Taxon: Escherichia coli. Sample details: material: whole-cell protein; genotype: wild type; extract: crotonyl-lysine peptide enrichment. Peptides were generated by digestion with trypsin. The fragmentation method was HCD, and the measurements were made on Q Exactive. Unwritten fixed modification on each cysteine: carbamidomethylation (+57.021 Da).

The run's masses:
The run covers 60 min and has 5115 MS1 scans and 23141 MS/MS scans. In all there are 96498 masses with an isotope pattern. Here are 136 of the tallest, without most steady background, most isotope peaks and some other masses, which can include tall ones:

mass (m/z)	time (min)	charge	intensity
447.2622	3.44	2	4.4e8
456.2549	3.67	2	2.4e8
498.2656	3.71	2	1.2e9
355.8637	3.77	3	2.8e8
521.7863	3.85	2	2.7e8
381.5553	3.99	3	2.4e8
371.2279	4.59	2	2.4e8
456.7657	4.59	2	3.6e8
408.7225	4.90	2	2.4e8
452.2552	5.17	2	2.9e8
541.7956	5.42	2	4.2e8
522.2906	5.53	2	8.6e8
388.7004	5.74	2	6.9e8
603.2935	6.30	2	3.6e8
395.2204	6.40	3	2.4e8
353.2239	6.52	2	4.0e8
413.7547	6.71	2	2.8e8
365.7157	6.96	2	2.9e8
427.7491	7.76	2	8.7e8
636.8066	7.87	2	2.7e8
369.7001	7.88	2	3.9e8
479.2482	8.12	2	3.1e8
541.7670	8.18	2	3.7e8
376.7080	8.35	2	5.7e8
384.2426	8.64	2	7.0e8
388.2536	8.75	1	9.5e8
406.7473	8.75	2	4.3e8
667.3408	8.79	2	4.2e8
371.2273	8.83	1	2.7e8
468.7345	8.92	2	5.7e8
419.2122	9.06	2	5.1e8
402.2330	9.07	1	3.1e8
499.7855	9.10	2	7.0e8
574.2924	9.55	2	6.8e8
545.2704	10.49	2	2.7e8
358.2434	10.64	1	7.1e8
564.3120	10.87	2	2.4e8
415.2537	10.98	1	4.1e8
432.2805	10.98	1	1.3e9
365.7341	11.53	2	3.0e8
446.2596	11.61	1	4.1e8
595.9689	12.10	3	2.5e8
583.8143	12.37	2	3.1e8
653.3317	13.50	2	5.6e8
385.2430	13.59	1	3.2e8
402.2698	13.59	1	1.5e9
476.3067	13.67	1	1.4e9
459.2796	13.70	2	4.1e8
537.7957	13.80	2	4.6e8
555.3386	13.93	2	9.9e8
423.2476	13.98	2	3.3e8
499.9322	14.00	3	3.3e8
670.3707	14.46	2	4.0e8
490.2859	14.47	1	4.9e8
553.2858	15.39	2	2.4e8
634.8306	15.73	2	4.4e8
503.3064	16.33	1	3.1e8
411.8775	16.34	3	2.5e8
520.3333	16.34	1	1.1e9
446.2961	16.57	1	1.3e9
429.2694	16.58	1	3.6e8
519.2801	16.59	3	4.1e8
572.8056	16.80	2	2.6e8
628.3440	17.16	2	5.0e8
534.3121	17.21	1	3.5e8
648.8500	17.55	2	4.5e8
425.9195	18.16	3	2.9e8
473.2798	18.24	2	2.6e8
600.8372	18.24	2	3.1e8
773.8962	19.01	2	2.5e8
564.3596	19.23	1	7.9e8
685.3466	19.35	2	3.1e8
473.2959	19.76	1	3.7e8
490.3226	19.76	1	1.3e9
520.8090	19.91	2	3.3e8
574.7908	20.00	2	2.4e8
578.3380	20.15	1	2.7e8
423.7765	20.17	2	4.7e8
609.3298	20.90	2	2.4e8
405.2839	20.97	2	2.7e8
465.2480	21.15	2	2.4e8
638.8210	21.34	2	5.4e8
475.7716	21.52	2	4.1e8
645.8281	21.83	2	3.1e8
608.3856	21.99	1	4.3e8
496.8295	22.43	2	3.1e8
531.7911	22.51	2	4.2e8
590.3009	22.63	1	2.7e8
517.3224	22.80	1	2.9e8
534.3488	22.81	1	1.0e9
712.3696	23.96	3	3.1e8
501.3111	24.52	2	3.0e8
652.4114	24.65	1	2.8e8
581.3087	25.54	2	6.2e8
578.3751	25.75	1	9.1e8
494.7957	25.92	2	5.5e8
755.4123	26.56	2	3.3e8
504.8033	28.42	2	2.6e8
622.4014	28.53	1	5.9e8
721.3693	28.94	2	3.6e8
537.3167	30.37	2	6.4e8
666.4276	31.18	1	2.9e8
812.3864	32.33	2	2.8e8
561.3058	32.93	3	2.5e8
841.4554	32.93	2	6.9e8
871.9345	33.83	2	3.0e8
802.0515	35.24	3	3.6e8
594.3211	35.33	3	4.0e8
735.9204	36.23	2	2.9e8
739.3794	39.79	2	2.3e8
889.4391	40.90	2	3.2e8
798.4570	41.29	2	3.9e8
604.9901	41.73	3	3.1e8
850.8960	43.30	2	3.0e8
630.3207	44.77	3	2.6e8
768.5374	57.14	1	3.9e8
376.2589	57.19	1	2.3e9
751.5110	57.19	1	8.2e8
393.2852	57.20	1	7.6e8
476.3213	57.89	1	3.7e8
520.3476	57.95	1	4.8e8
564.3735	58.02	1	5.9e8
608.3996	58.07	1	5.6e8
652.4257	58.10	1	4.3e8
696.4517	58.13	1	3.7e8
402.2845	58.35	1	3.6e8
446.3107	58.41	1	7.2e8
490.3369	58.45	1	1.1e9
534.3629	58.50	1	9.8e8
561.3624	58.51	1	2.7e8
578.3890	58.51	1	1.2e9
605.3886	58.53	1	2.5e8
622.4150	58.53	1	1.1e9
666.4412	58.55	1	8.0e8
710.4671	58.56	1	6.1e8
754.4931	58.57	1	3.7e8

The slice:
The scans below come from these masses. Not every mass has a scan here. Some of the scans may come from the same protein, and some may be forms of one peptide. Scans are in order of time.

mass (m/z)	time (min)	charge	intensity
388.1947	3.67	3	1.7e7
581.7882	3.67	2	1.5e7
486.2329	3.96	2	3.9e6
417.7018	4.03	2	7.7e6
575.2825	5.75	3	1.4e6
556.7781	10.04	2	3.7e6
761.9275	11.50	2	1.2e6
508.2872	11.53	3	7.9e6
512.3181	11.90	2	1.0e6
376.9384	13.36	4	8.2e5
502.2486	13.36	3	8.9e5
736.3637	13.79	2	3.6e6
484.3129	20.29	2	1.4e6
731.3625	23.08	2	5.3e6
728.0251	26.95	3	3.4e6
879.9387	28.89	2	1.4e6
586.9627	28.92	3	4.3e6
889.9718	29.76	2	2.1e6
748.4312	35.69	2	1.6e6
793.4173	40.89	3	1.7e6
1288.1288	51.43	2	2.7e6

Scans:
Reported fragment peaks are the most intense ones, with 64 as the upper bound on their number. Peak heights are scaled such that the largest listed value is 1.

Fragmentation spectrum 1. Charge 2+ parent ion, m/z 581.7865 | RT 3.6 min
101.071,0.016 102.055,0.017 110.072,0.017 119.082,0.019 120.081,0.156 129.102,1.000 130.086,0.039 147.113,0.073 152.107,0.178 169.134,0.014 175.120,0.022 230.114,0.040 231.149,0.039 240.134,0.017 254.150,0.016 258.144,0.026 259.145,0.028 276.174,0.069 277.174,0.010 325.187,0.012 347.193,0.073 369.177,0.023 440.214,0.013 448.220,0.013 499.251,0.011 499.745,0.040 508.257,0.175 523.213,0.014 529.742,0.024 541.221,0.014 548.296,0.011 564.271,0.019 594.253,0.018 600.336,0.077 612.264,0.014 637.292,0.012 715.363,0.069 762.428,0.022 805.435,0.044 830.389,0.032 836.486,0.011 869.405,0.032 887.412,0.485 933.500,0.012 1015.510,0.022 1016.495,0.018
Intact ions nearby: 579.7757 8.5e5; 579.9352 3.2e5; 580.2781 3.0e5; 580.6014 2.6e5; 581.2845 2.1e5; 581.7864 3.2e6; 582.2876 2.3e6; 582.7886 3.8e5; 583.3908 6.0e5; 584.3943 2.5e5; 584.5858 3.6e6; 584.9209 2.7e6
Annotated peaks:
147.11,y1
347.19,y3
600.34,y5
715.36,y6
830.39,y7
1015.51,y9
508.26,y9 2+
276.17,b2
448.22,b4
129.10,y1-H2O
130.09,y1-NH3
258.14,y2-H2O
499.25,y9-H2O 2+
499.75,y9-NH3 2+
259.15,b2-NH3
254.15,int. GK[Crotonyl]
325.19,int. GK[Crotonyl]A
369.18,int. DGK[Crotonyl]
440.21,int. DGK[Crotonyl]A
102.06,imm E
120.08,imm F
Call: FKGDDGK[Crotonyl]AEK
Est. probability: 0.90

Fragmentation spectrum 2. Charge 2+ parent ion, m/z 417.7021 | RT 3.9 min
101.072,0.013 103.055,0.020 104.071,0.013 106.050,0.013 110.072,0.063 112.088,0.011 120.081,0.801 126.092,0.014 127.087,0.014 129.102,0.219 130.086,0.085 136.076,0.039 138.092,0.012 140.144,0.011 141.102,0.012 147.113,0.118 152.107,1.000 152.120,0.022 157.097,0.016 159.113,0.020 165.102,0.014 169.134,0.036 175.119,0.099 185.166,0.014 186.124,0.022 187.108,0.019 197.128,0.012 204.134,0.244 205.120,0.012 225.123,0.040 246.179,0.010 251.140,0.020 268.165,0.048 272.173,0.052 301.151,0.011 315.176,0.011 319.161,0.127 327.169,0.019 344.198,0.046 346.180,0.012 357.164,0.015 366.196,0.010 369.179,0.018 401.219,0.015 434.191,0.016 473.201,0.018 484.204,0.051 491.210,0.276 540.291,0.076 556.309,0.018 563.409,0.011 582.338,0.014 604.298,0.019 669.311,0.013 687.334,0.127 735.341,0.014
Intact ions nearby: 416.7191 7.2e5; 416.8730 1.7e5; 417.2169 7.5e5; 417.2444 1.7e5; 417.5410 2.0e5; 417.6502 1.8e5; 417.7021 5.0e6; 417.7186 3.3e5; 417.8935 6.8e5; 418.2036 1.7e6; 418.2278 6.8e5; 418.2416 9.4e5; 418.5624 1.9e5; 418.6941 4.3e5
Annotated peaks:
147.11,y1
204.13,y2
319.16,y3
434.19,y4
491.21,y5
687.33,y6
344.20,b2
401.22,b3
129.10,y1-H2O
130.09,y1-NH3
186.12,y2-H2O
187.11,y2-NH3
301.15,y3-H2O
473.20,y5-H2O
327.17,b2-NH3
369.18,int. K[Crotonyl]GD
484.20,int. K[Crotonyl]GDD
120.08,imm F
Call: FK[Crotonyl]GDDGK
Est. probability: 0.99

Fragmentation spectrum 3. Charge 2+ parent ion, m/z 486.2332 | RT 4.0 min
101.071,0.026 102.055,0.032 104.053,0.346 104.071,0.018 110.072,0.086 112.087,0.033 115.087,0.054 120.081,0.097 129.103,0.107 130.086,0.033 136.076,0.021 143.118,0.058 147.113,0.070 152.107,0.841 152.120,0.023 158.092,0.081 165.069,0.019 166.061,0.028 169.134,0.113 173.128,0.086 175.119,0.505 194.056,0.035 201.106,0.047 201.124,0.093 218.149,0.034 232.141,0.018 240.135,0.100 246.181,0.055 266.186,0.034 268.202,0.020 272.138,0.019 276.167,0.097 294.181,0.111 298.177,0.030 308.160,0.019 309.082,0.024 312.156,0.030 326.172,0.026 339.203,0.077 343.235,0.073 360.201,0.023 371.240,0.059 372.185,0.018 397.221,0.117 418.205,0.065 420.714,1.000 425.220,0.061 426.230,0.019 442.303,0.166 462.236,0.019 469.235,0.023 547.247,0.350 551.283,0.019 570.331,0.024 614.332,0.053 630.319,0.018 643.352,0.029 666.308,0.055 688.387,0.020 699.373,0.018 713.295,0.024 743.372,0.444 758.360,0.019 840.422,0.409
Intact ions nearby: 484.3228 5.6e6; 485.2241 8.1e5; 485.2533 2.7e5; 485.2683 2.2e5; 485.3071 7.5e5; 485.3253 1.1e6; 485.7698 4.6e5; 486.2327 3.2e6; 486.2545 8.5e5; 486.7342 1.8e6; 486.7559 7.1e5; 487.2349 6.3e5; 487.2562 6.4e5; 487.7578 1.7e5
Annotated peaks:
175.12,y1
418.21,y3
547.25,y4
743.37,y5
372.19,y5 2+
840.42,y6
420.71,y6 2+
425.22,b3
158.09,y1-NH3
272.14,y2-H2O
201.11,a2
266.19,int. PK[Crotonyl]-CO
294.18,int. PK[Crotonyl]
298.18,int. K[Crotonyl]E-CO
308.16,int. K[Crotonyl]E-H2O
326.17,int. K[Crotonyl]E
551.28,int. PK[Crotonyl]EQ
666.31,int. PK[Crotonyl]EQD
101.07,imm Q
102.06,imm E
104.05,imm M
112.09,imm R-NH3
Call: MPK[Crotonyl]EQDR
Est. probability: 0.98

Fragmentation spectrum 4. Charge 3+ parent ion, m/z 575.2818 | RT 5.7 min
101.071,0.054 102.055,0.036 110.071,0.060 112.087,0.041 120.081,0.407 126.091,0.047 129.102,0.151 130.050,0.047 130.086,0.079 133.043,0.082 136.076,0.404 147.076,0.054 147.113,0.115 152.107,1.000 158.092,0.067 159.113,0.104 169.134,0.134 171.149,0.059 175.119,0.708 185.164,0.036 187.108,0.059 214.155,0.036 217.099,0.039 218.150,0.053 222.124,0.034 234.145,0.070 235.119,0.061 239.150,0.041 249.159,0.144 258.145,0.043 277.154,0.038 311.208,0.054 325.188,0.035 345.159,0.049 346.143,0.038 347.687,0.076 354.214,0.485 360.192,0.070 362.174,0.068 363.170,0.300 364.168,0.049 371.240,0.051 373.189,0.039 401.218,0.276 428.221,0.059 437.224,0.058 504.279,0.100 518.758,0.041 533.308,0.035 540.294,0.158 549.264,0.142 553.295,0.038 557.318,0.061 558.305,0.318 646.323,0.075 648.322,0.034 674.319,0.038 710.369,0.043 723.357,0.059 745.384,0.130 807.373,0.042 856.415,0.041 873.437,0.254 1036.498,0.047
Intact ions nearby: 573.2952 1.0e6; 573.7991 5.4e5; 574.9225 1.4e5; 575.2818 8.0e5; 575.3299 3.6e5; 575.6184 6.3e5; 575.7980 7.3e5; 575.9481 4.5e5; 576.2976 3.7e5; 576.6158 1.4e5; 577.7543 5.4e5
Annotated peaks:
147.11,y1
218.15,y2
159.11,y3 2+
648.32,y6
873.44,y8
437.22,y8 2+
360.19,b2
129.10,y1-H2O
130.09,y1-NH3
674.32,y12-NH3 2+
101.07,imm Q
102.06,imm E
110.07,imm H
136.08,imm Y
Call: YK[Crotonyl]QPHEPQSDEVAK
Est. probability: 0.40
Next best: other (confidence 0.60)

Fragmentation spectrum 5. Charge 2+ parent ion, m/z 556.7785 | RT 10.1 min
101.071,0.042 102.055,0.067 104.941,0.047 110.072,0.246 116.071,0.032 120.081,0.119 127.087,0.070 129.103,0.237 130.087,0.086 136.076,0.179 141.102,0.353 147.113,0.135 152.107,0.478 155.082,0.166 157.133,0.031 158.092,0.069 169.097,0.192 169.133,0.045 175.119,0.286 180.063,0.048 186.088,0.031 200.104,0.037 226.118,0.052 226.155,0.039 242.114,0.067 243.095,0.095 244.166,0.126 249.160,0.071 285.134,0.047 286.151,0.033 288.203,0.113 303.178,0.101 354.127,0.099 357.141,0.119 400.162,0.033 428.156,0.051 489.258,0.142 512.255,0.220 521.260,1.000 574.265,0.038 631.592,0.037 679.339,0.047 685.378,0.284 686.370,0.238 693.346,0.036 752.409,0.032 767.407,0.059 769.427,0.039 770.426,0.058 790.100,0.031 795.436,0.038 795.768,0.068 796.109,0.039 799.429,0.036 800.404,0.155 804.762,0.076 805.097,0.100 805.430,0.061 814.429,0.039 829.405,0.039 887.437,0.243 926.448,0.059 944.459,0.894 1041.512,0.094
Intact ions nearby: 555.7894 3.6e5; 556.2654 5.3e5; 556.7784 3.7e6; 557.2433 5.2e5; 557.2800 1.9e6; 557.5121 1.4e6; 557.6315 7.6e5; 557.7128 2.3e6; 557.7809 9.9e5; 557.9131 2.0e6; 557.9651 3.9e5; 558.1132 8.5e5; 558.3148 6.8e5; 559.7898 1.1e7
Annotated peaks:
175.12,y1
303.18,y2
489.26,y3
685.38,y4
800.40,y5
887.44,y6
944.46,y7
1041.51,y8
521.26,y8 2+
169.10,b2
226.12,b3
158.09,y1-NH3
286.15,y2-NH3
926.45,y7-H2O
512.26,y8-H2O 2+
141.10,a2
127.09,int. PG-CO
155.08,int. PG
242.11,int. PGS
357.14,int. PGSD
101.07,imm Q
Call: APGSDK[Crotonyl]WQR
Est. probability: 0.99

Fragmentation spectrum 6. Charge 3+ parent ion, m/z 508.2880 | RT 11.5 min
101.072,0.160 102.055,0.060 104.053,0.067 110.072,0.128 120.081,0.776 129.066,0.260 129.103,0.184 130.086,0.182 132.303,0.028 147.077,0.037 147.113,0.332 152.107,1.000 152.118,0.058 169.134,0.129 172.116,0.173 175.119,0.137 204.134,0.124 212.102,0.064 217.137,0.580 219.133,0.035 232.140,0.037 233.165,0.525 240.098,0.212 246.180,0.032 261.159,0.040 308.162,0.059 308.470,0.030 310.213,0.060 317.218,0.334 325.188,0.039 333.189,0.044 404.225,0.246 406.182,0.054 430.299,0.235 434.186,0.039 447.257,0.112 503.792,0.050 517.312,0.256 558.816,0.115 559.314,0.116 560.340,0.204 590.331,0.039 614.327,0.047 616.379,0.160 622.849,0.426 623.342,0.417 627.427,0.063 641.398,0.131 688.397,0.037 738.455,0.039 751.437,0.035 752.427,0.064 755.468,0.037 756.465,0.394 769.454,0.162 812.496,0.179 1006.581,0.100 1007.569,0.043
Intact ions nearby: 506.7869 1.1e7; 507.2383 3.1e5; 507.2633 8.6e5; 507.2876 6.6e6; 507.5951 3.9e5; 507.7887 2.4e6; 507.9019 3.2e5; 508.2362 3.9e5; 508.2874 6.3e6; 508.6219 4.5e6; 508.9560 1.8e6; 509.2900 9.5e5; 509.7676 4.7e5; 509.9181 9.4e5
Annotated peaks:
175.12,y1
232.14,y2
333.19,y3
404.23,y4
517.31,y5
616.38,y6
812.50,y7
1006.58,y9
503.79,y9 2+
688.40,y12 2+
261.16,b2
558.82,y10-H2O 2+
559.31,y10-NH3 2+
622.85,y11-H2O 2+
623.34,y11-NH3 2+
233.17,a2
101.07,imm Q
110.07,imm H
120.08,imm F
Call: FIQQGHK[Crotonyl]VIATGR
Est. probability: 0.99

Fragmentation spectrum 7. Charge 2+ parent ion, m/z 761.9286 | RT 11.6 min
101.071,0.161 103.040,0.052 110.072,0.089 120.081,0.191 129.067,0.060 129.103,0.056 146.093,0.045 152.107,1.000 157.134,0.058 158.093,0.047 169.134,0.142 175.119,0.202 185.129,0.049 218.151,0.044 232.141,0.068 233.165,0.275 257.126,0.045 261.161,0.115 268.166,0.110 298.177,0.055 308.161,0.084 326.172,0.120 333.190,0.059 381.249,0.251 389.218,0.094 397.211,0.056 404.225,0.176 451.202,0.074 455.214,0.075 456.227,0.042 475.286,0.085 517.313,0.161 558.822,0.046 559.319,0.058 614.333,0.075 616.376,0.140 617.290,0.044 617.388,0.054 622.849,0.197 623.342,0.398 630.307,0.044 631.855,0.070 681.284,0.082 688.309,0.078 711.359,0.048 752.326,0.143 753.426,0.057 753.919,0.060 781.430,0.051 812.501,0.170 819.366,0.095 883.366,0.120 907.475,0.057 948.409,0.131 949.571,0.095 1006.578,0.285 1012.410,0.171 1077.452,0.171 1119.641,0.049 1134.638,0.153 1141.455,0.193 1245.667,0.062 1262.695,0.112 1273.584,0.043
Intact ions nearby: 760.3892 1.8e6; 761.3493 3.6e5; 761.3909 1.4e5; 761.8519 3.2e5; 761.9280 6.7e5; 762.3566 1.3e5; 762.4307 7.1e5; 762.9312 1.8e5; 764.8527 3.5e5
The same neutral mass as scan 6, in a different charge state and at about the same time. The peaks in common include that scan's y1, y2, y3, y4, y5, y6, y7 and y9.
Annotated peaks:
175.12,y1
232.14,y2
333.19,y3
404.23,y4
517.31,y5
616.38,y6
812.50,y7
949.57,y8
475.29,y8 2+
1006.58,y9
1134.64,y10
1262.70,y11
631.86,y11 2+
261.16,b2
389.22,b3
711.36,b6
907.48,b7
1119.64,b9
158.09,y1-NH3
558.82,y10-H2O 2+
559.32,y10-NH3 2+
1245.67,y11-NH3
622.85,y11-H2O 2+
623.34,y11-NH3 2+
233.17,a2
753.43,prec-NH3 2+
157.13,int. IA-CO
185.13,int. IA
257.13,int. QQ
101.07,imm Q
110.07,imm H
120.08,imm F
Call: FIQQGHK[Crotonyl]VIATGR
Est. probability: 0.99

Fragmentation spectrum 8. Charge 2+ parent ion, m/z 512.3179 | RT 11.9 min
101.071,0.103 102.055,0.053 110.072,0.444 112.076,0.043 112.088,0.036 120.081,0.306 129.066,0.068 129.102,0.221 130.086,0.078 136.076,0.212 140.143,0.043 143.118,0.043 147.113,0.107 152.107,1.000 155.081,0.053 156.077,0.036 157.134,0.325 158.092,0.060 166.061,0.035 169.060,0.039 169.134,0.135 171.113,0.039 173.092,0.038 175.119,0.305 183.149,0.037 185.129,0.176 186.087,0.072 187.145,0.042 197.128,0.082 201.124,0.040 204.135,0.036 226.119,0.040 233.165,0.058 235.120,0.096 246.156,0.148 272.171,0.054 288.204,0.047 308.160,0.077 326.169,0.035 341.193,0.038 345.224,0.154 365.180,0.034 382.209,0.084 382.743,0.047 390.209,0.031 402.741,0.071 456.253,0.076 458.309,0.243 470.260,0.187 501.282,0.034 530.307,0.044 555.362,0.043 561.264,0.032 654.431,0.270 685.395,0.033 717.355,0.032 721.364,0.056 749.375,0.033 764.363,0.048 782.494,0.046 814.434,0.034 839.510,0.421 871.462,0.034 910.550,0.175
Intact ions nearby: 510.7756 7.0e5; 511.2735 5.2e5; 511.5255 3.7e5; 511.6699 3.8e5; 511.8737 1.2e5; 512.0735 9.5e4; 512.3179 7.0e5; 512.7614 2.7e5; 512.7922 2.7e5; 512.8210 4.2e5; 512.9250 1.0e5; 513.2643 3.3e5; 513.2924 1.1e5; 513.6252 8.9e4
Annotated peaks:
175.12,y1
246.16,y2
345.22,y3
458.31,y4
654.43,y5
782.49,y6
839.51,y7
910.55,y8
185.13,b2
158.09,y1-NH3
157.13,a2
382.21,int. GQK[Crotonyl]
101.07,imm Q
112.09,imm R-NH3
Call: LAGQK[Crotonyl]LVAR
Est. probability: 0.99

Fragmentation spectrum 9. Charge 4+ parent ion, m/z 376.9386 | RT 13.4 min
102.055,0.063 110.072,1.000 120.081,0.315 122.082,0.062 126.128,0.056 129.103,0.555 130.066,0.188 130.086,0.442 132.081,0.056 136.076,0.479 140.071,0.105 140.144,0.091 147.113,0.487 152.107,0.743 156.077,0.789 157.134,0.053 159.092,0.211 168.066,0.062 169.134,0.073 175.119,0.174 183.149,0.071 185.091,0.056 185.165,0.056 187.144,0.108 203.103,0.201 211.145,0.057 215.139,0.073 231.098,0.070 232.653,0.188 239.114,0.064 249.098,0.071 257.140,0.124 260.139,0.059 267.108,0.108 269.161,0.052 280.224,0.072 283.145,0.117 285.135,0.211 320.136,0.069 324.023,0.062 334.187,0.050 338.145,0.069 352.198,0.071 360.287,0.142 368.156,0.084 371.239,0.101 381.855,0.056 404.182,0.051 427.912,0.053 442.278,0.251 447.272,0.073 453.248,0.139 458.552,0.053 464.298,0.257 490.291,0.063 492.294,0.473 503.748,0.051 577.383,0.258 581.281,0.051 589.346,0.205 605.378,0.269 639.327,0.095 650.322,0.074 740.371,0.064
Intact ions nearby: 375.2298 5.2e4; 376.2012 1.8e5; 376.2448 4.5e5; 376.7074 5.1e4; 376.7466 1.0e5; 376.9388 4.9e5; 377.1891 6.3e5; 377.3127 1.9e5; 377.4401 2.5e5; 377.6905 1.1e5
Annotated peaks:
156.08,y1
352.20,y2
453.25,y3
639.33,y4
740.37,y5
581.28,y8 2+
215.14,b2
334.19,y2-H2O
503.75,y7-H2O 2+
187.14,a2
368.16,int. TEH
102.06,imm E
110.07,imm H
120.08,imm F
159.09,imm W
Call: LTEHFHTWTK[Crotonyl]H
Est. probability: 0.90

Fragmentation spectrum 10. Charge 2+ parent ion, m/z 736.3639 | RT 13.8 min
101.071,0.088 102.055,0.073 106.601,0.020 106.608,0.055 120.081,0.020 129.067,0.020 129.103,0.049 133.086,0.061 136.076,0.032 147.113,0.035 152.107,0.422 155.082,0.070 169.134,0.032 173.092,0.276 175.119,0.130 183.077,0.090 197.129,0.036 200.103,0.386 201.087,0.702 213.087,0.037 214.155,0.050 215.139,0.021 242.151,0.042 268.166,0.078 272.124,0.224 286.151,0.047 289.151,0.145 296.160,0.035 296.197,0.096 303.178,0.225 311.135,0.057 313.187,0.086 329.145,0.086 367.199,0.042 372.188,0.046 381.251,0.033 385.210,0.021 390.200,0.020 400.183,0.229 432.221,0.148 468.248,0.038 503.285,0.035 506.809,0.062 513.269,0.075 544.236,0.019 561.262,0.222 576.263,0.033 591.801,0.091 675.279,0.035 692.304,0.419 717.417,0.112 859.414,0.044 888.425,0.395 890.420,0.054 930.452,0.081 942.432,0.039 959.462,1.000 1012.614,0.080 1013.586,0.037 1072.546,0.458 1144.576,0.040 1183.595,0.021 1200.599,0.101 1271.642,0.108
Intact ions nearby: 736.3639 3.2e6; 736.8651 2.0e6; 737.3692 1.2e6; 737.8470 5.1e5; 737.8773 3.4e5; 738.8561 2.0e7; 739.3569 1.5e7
Annotated peaks:
175.12,y1
303.18,y2
432.22,y3
561.26,y4
692.30,y5
888.43,y6
959.46,y7
1072.55,y8
1200.60,y9
1271.64,y10
201.09,b2
272.12,b3
400.18,b4
513.27,b5
286.15,y2-NH3
544.24,y4-NH3
675.28,y5-NH3
942.43,y7-NH3
591.80,y9-H2O 2+
183.08,b2-H2O
173.09,a2
372.19,a4
200.10,int. AQ
214.16,int. QI-CO
242.15,int. QI
268.17,int. AK[Crotonyl]
311.14,int. EAQ-H2O
313.19,int. AQI
329.15,int. EAQ
381.25,int. IAK[Crotonyl]
101.07,imm Q
102.06,imm E
Call: AEAQIAK[Crotonyl]MEEQR
Est. probability: 0.99

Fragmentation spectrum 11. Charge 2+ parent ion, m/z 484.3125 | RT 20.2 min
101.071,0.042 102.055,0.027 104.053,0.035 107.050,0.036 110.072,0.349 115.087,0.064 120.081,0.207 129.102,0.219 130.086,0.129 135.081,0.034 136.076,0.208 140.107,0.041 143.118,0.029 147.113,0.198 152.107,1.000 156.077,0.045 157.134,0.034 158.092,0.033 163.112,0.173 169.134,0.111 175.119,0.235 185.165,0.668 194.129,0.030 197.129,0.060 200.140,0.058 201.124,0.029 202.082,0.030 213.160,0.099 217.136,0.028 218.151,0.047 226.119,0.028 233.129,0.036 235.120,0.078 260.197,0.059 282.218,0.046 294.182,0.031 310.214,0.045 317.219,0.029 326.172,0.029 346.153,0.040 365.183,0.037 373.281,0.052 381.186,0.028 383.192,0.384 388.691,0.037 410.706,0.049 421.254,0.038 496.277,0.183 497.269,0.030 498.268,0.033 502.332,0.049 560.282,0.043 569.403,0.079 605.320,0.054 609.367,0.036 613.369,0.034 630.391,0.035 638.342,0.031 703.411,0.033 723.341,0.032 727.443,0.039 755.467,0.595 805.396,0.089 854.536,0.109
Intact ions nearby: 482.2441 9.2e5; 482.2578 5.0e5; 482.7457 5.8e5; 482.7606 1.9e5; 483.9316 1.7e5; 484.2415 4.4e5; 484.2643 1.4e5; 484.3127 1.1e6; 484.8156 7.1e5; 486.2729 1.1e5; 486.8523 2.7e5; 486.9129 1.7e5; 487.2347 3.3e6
Annotated peaks:
147.11,y1
260.20,y2
373.28,y3
569.40,y4
755.47,y6
854.54,y7
213.16,b2
129.10,y1-H2O
130.09,y1-NH3
185.17,a2
365.18,int. GEK[Crotonyl]-H2O
383.19,int. GEK[Crotonyl]
496.28,int. GEK[Crotonyl]L
102.06,imm E
Call: LVGEK[Crotonyl]LIK
Est. probability: 0.99

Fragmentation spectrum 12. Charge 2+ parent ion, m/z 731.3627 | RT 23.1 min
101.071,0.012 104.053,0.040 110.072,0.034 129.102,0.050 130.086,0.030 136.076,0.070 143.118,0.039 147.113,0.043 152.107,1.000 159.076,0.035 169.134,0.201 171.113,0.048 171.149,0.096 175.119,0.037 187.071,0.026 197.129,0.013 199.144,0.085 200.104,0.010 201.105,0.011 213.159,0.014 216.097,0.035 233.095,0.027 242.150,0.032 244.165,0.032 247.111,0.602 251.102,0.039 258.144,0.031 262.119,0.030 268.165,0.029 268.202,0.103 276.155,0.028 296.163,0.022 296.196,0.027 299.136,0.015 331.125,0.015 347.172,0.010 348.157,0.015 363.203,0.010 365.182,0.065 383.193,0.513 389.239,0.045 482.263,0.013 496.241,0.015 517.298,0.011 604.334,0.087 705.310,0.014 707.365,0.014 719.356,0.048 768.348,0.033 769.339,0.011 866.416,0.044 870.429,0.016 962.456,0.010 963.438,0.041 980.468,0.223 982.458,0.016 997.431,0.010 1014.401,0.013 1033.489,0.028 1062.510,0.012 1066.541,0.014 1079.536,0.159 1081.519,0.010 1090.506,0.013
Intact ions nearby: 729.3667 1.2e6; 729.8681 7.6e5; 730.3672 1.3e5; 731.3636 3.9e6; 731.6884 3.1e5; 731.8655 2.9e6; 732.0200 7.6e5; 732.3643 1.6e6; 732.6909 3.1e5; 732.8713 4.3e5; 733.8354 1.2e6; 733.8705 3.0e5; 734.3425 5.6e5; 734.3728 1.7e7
Annotated peaks:
147.11,y1
276.16,y2
389.24,y3
517.30,y4
604.33,y5
719.36,y6
980.47,y8
1079.54,y9
187.07,b2
383.19,b3
482.26,b4
129.10,y1-H2O
130.09,y1-NH3
258.14,y2-H2O
962.46,y8-H2O
963.44,y8-NH3
1062.51,y9-NH3
365.18,b3-H2O
159.08,a2
331.13,int. DSQ
101.07,imm Q
Call: DAK[Crotonyl]VNFDSQLEK
Est. probability: 0.99

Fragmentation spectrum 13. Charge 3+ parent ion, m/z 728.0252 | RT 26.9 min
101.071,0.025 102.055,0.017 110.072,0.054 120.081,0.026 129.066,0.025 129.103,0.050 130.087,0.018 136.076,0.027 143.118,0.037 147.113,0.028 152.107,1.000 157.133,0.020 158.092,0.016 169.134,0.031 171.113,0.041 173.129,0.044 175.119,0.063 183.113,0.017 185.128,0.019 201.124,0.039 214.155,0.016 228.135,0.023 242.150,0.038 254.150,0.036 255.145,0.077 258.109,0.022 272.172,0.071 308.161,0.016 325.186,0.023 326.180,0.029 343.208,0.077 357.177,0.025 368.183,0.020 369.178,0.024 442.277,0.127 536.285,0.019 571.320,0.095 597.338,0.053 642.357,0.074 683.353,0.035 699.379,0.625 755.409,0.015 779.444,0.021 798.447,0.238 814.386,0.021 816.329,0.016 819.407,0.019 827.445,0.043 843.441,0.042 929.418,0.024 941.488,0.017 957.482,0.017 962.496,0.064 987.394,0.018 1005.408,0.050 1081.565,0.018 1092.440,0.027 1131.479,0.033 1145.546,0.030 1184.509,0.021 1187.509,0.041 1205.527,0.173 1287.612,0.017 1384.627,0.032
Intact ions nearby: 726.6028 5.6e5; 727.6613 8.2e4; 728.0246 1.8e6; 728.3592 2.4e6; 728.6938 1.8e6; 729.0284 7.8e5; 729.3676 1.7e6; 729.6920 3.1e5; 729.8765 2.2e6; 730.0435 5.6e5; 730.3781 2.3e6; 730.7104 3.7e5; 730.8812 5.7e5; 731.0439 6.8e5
Annotated peaks:
175.12,y1
272.17,y2
343.21,y3
442.28,y4
571.32,y5
642.36,y6
699.38,y7
798.45,y8
201.12,b2
536.29,b5
683.35,b6
814.39,b7
929.42,b8
1131.48,b10
1384.63,b12
158.09,y1-NH3
255.15,y2-NH3
326.18,y3-NH3
183.11,b2-H2O
173.13,a2
101.07,int. GA-CO
129.07,int. GA
143.12,int. VA-CO
171.11,int. VA
228.14,int. VGA
254.15,int. GK[Crotonyl]
258.11,int. GAE
357.18,int. VGAE
369.18,int. DGK[Crotonyl]
102.06,imm E
110.07,imm H
120.08,imm F
Call: ISPTHFMDSDGK[Crotonyl]VGAEVAPR
Est. probability: 0.99

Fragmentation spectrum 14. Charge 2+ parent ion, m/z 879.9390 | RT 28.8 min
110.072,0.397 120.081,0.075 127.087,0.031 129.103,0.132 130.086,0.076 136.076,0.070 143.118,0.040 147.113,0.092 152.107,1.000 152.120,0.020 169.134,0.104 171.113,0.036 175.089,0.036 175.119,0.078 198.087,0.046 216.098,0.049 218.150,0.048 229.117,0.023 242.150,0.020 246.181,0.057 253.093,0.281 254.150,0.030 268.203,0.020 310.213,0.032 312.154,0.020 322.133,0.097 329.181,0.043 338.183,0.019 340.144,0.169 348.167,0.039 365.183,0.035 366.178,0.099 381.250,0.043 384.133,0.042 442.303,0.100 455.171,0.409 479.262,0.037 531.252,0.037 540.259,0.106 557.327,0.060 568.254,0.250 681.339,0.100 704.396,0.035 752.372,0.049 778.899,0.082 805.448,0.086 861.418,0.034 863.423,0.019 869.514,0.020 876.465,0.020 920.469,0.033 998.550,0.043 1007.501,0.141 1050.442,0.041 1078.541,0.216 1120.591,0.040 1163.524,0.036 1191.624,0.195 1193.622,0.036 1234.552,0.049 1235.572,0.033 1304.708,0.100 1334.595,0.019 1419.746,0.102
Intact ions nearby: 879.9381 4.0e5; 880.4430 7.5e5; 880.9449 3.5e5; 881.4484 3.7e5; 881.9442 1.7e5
Annotated peaks:
147.11,y1
246.18,y2
442.30,y3
557.33,y4
704.40,y5
805.45,y6
920.47,y7
1007.50,y8
1078.54,y9
1191.62,y10
1304.71,y11
1419.75,y12
778.90,y13 2+
340.14,b3
455.17,b4
568.25,b5
681.34,b6
752.37,b7
129.10,y1-H2O
130.09,y1-NH3
322.13,b3-H2O
175.09,a2
540.26,a5
229.12,int. DI
253.09,int. HD
312.15,int. DK[Crotonyl]
366.18,int. HDI
384.13,int. MHD
479.26,int. HDII
110.07,imm H
120.08,imm F
Call: AMHDIIASDTFDK[Crotonyl]VK
Est. probability: 0.99

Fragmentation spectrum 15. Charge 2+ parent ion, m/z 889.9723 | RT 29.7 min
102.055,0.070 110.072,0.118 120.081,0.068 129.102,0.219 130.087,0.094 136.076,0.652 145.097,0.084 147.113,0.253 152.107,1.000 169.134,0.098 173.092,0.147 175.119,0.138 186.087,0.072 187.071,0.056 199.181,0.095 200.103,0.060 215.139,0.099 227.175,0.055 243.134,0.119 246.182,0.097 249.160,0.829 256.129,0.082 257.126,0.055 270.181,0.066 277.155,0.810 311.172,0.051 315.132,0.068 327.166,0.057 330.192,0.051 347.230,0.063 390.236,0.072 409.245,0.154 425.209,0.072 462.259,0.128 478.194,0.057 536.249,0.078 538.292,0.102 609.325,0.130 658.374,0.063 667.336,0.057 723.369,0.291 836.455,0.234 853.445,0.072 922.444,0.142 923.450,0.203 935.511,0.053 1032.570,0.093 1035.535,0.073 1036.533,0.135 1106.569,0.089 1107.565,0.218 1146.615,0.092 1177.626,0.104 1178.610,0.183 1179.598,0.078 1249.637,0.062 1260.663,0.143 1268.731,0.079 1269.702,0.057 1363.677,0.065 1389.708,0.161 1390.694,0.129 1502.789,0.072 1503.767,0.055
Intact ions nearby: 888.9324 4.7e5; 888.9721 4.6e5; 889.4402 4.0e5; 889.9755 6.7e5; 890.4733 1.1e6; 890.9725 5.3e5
Annotated peaks:
147.11,y1
246.18,y2
409.25,y3
538.29,y4
609.33,y5
723.37,y6
836.46,y7
1032.57,y8
1146.62,y9
1260.66,y10
1389.71,y11
1502.79,y12
277.16,b2
390.24,b3
129.10,y1-H2O
130.09,y1-NH3
249.16,a2
186.09,int. NA
199.18,int. LI-CO
215.14,int. IE-CO
227.18,int. LI
243.13,int. IE
311.17,int. NK[Crotonyl]
315.13,int. NAE
478.19,int. NAEY
102.06,imm E
136.08,imm Y
Call: YLIENNK[Crotonyl]INAEYVK
Est. probability: 0.99

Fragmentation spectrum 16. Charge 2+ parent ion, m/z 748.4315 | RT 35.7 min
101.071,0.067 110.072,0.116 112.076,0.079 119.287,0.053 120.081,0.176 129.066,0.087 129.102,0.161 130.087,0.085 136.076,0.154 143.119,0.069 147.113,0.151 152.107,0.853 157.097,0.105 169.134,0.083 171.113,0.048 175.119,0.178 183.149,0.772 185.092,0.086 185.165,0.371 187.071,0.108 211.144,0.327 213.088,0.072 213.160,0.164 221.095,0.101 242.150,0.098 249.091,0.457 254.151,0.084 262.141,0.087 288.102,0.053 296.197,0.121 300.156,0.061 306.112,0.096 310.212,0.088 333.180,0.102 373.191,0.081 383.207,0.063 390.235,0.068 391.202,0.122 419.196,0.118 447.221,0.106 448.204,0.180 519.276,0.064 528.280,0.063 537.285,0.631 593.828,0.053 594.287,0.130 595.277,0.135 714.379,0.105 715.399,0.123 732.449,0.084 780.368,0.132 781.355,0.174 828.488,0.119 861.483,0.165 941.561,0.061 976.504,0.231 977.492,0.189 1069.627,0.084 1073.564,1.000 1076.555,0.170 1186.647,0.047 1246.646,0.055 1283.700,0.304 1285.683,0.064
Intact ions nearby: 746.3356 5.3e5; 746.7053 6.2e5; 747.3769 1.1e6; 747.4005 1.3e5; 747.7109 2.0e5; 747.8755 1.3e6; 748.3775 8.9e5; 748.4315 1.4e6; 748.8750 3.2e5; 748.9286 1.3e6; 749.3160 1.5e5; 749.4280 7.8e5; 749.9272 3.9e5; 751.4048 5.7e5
Annotated peaks:
175.12,y1
861.48,y6
976.50,y7
1073.56,y8
537.29,y8 2+
1186.65,y9
593.83,y9 2+
1283.70,y10
213.16,b2
310.21,b3
528.28,y8-H2O 2+
185.17,a2
136.08,imm Y
Call: VIPLPDEYK[Crotonyl]VVR
Est. probability: 0.99

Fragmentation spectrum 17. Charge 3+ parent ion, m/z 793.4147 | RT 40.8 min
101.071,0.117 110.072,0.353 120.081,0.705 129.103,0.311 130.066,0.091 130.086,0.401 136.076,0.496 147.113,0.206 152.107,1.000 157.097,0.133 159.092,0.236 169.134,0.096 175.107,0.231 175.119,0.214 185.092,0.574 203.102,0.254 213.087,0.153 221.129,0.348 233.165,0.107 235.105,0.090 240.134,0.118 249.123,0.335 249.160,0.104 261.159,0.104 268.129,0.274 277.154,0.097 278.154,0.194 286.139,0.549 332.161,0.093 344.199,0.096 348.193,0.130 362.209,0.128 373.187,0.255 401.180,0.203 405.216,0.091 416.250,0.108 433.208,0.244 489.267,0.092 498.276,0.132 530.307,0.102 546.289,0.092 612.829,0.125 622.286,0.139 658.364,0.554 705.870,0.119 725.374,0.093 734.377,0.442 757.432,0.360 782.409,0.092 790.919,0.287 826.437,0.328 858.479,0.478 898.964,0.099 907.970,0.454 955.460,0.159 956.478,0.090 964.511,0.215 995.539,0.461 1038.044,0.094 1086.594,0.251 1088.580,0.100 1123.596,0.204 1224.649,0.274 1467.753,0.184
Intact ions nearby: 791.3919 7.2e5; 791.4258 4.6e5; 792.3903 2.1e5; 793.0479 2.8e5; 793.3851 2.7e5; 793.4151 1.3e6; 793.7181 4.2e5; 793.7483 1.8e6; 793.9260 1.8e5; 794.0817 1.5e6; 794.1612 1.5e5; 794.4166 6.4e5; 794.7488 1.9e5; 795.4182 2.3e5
Annotated peaks:
175.12,y1
530.31,y4
658.36,y6
757.43,y7
858.48,y8
995.54,y9
498.28,y9 2+
1123.60,y10
1224.65,y11
612.83,y11 2+
705.87,y12 2+
1467.75,y13
734.38,y13 2+
790.92,y14 2+
826.44,y15 2+
907.97,y16 2+
964.51,y17 2+
1038.04,y18 2+
1088.58,y19 2+
203.10,b2
489.27,y9-H2O 2+
725.37,y13-H2O 2+
782.41,y14-NH3 2+
898.96,y16-H2O 2+
185.09,b2-H2O
286.14,b3-H2O
433.21,b4-H2O
546.29,b5-H2O
175.11,a2
129.10,int. VG-CO
157.10,int. VG
221.13,int. TF-CO
233.17,int. FL-CO
249.12,int. TF
249.16,int. LY-CO
261.16,int. FL
277.15,int. LY
344.20,int. TFL-H2O
348.19,int. LYA
362.21,int. TFL
405.22,int. YALG
101.07,imm Q
110.07,imm H
120.08,imm F
136.08,imm Y
159.09,imm W
Call: TTTFLYALGWTQHTVGAQNIR
Est. probability: 0.99

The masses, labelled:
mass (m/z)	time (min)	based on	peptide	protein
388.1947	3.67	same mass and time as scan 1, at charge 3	FKGDDGK[Crotonyl]AEK	ydfG
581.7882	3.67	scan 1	FKGDDGK[Crotonyl]AEK	ydfG
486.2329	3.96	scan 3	MPK[Crotonyl]EQDR	napB
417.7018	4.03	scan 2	FK[Crotonyl]GDDGK	ydfG
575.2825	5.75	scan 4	YK[Crotonyl]QPHEPQSDEVAK (only a guess)	fdnG, if the peptide is right
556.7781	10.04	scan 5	APGSDK[Crotonyl]WQR	fdnG
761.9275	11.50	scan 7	FIQQGHK[Crotonyl]VIATGR	ydfG
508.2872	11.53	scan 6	FIQQGHK[Crotonyl]VIATGR	ydfG
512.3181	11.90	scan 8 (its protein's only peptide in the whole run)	LAGQK[Crotonyl]LVAR	ydbL (rests on one peptide)
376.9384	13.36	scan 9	LTEHFHTWTK[Crotonyl]H	fdnG
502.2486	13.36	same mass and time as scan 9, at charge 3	LTEHFHTWTK[Crotonyl]H	fdnG
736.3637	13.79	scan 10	AEAQIAK[Crotonyl]MEEQR	spy
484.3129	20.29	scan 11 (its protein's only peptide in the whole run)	LVGEK[Crotonyl]LIK	yfhH (rests on one peptide)
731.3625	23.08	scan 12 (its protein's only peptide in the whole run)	DAK[Crotonyl]VNFDSQLEK	yjaG (rests on one peptide)
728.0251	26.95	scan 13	ISPTHFMDSDGK[Crotonyl]VGAEVAPR	napB
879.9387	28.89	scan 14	AMHDIIASDTFDK[Crotonyl]VK	spy
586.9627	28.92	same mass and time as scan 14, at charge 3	AMHDIIASDTFDK[Crotonyl]VK	spy
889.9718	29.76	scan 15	YLIENNK[Crotonyl]INAEYVK	fdnG
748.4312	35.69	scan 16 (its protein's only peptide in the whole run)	VIPLPDEYK[Crotonyl]VVR	rseP (rests on one peptide)
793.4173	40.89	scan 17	TTTFLYALGWTQHTVGAQNIR	fdnG
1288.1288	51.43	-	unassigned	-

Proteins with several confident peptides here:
- Scans 1, 2, 6 and 7: 3 peptides of NADP-dependent 3-hydroxy acid dehydrogenase YdfG (ydfG, Q8X505). These scans cover residues 20-32 and 190-199 of its 248 residues.
- Scans 3 and 13: 2 peptides of Periplasmic nitrate reductase, electron transfer subunit (napB, P0ABL3). These scans cover residues 49-55 and 100-119 of its 149 residues.
- Scans 5, 9, 15 and 17: 4 peptides of Formate dehydrogenase, nitrate-inducible, major subunit (fdnG, P24183). These scans cover residues 115-123, 290-303, 403-423 and 897-907 of its 1015 residues. Scan 4 may belong here too.
- Scans 10 and 14: 2 peptides of Periplasmic chaperone Spy (spy, P77754). These scans cover residues 86-112 of its 161 residues.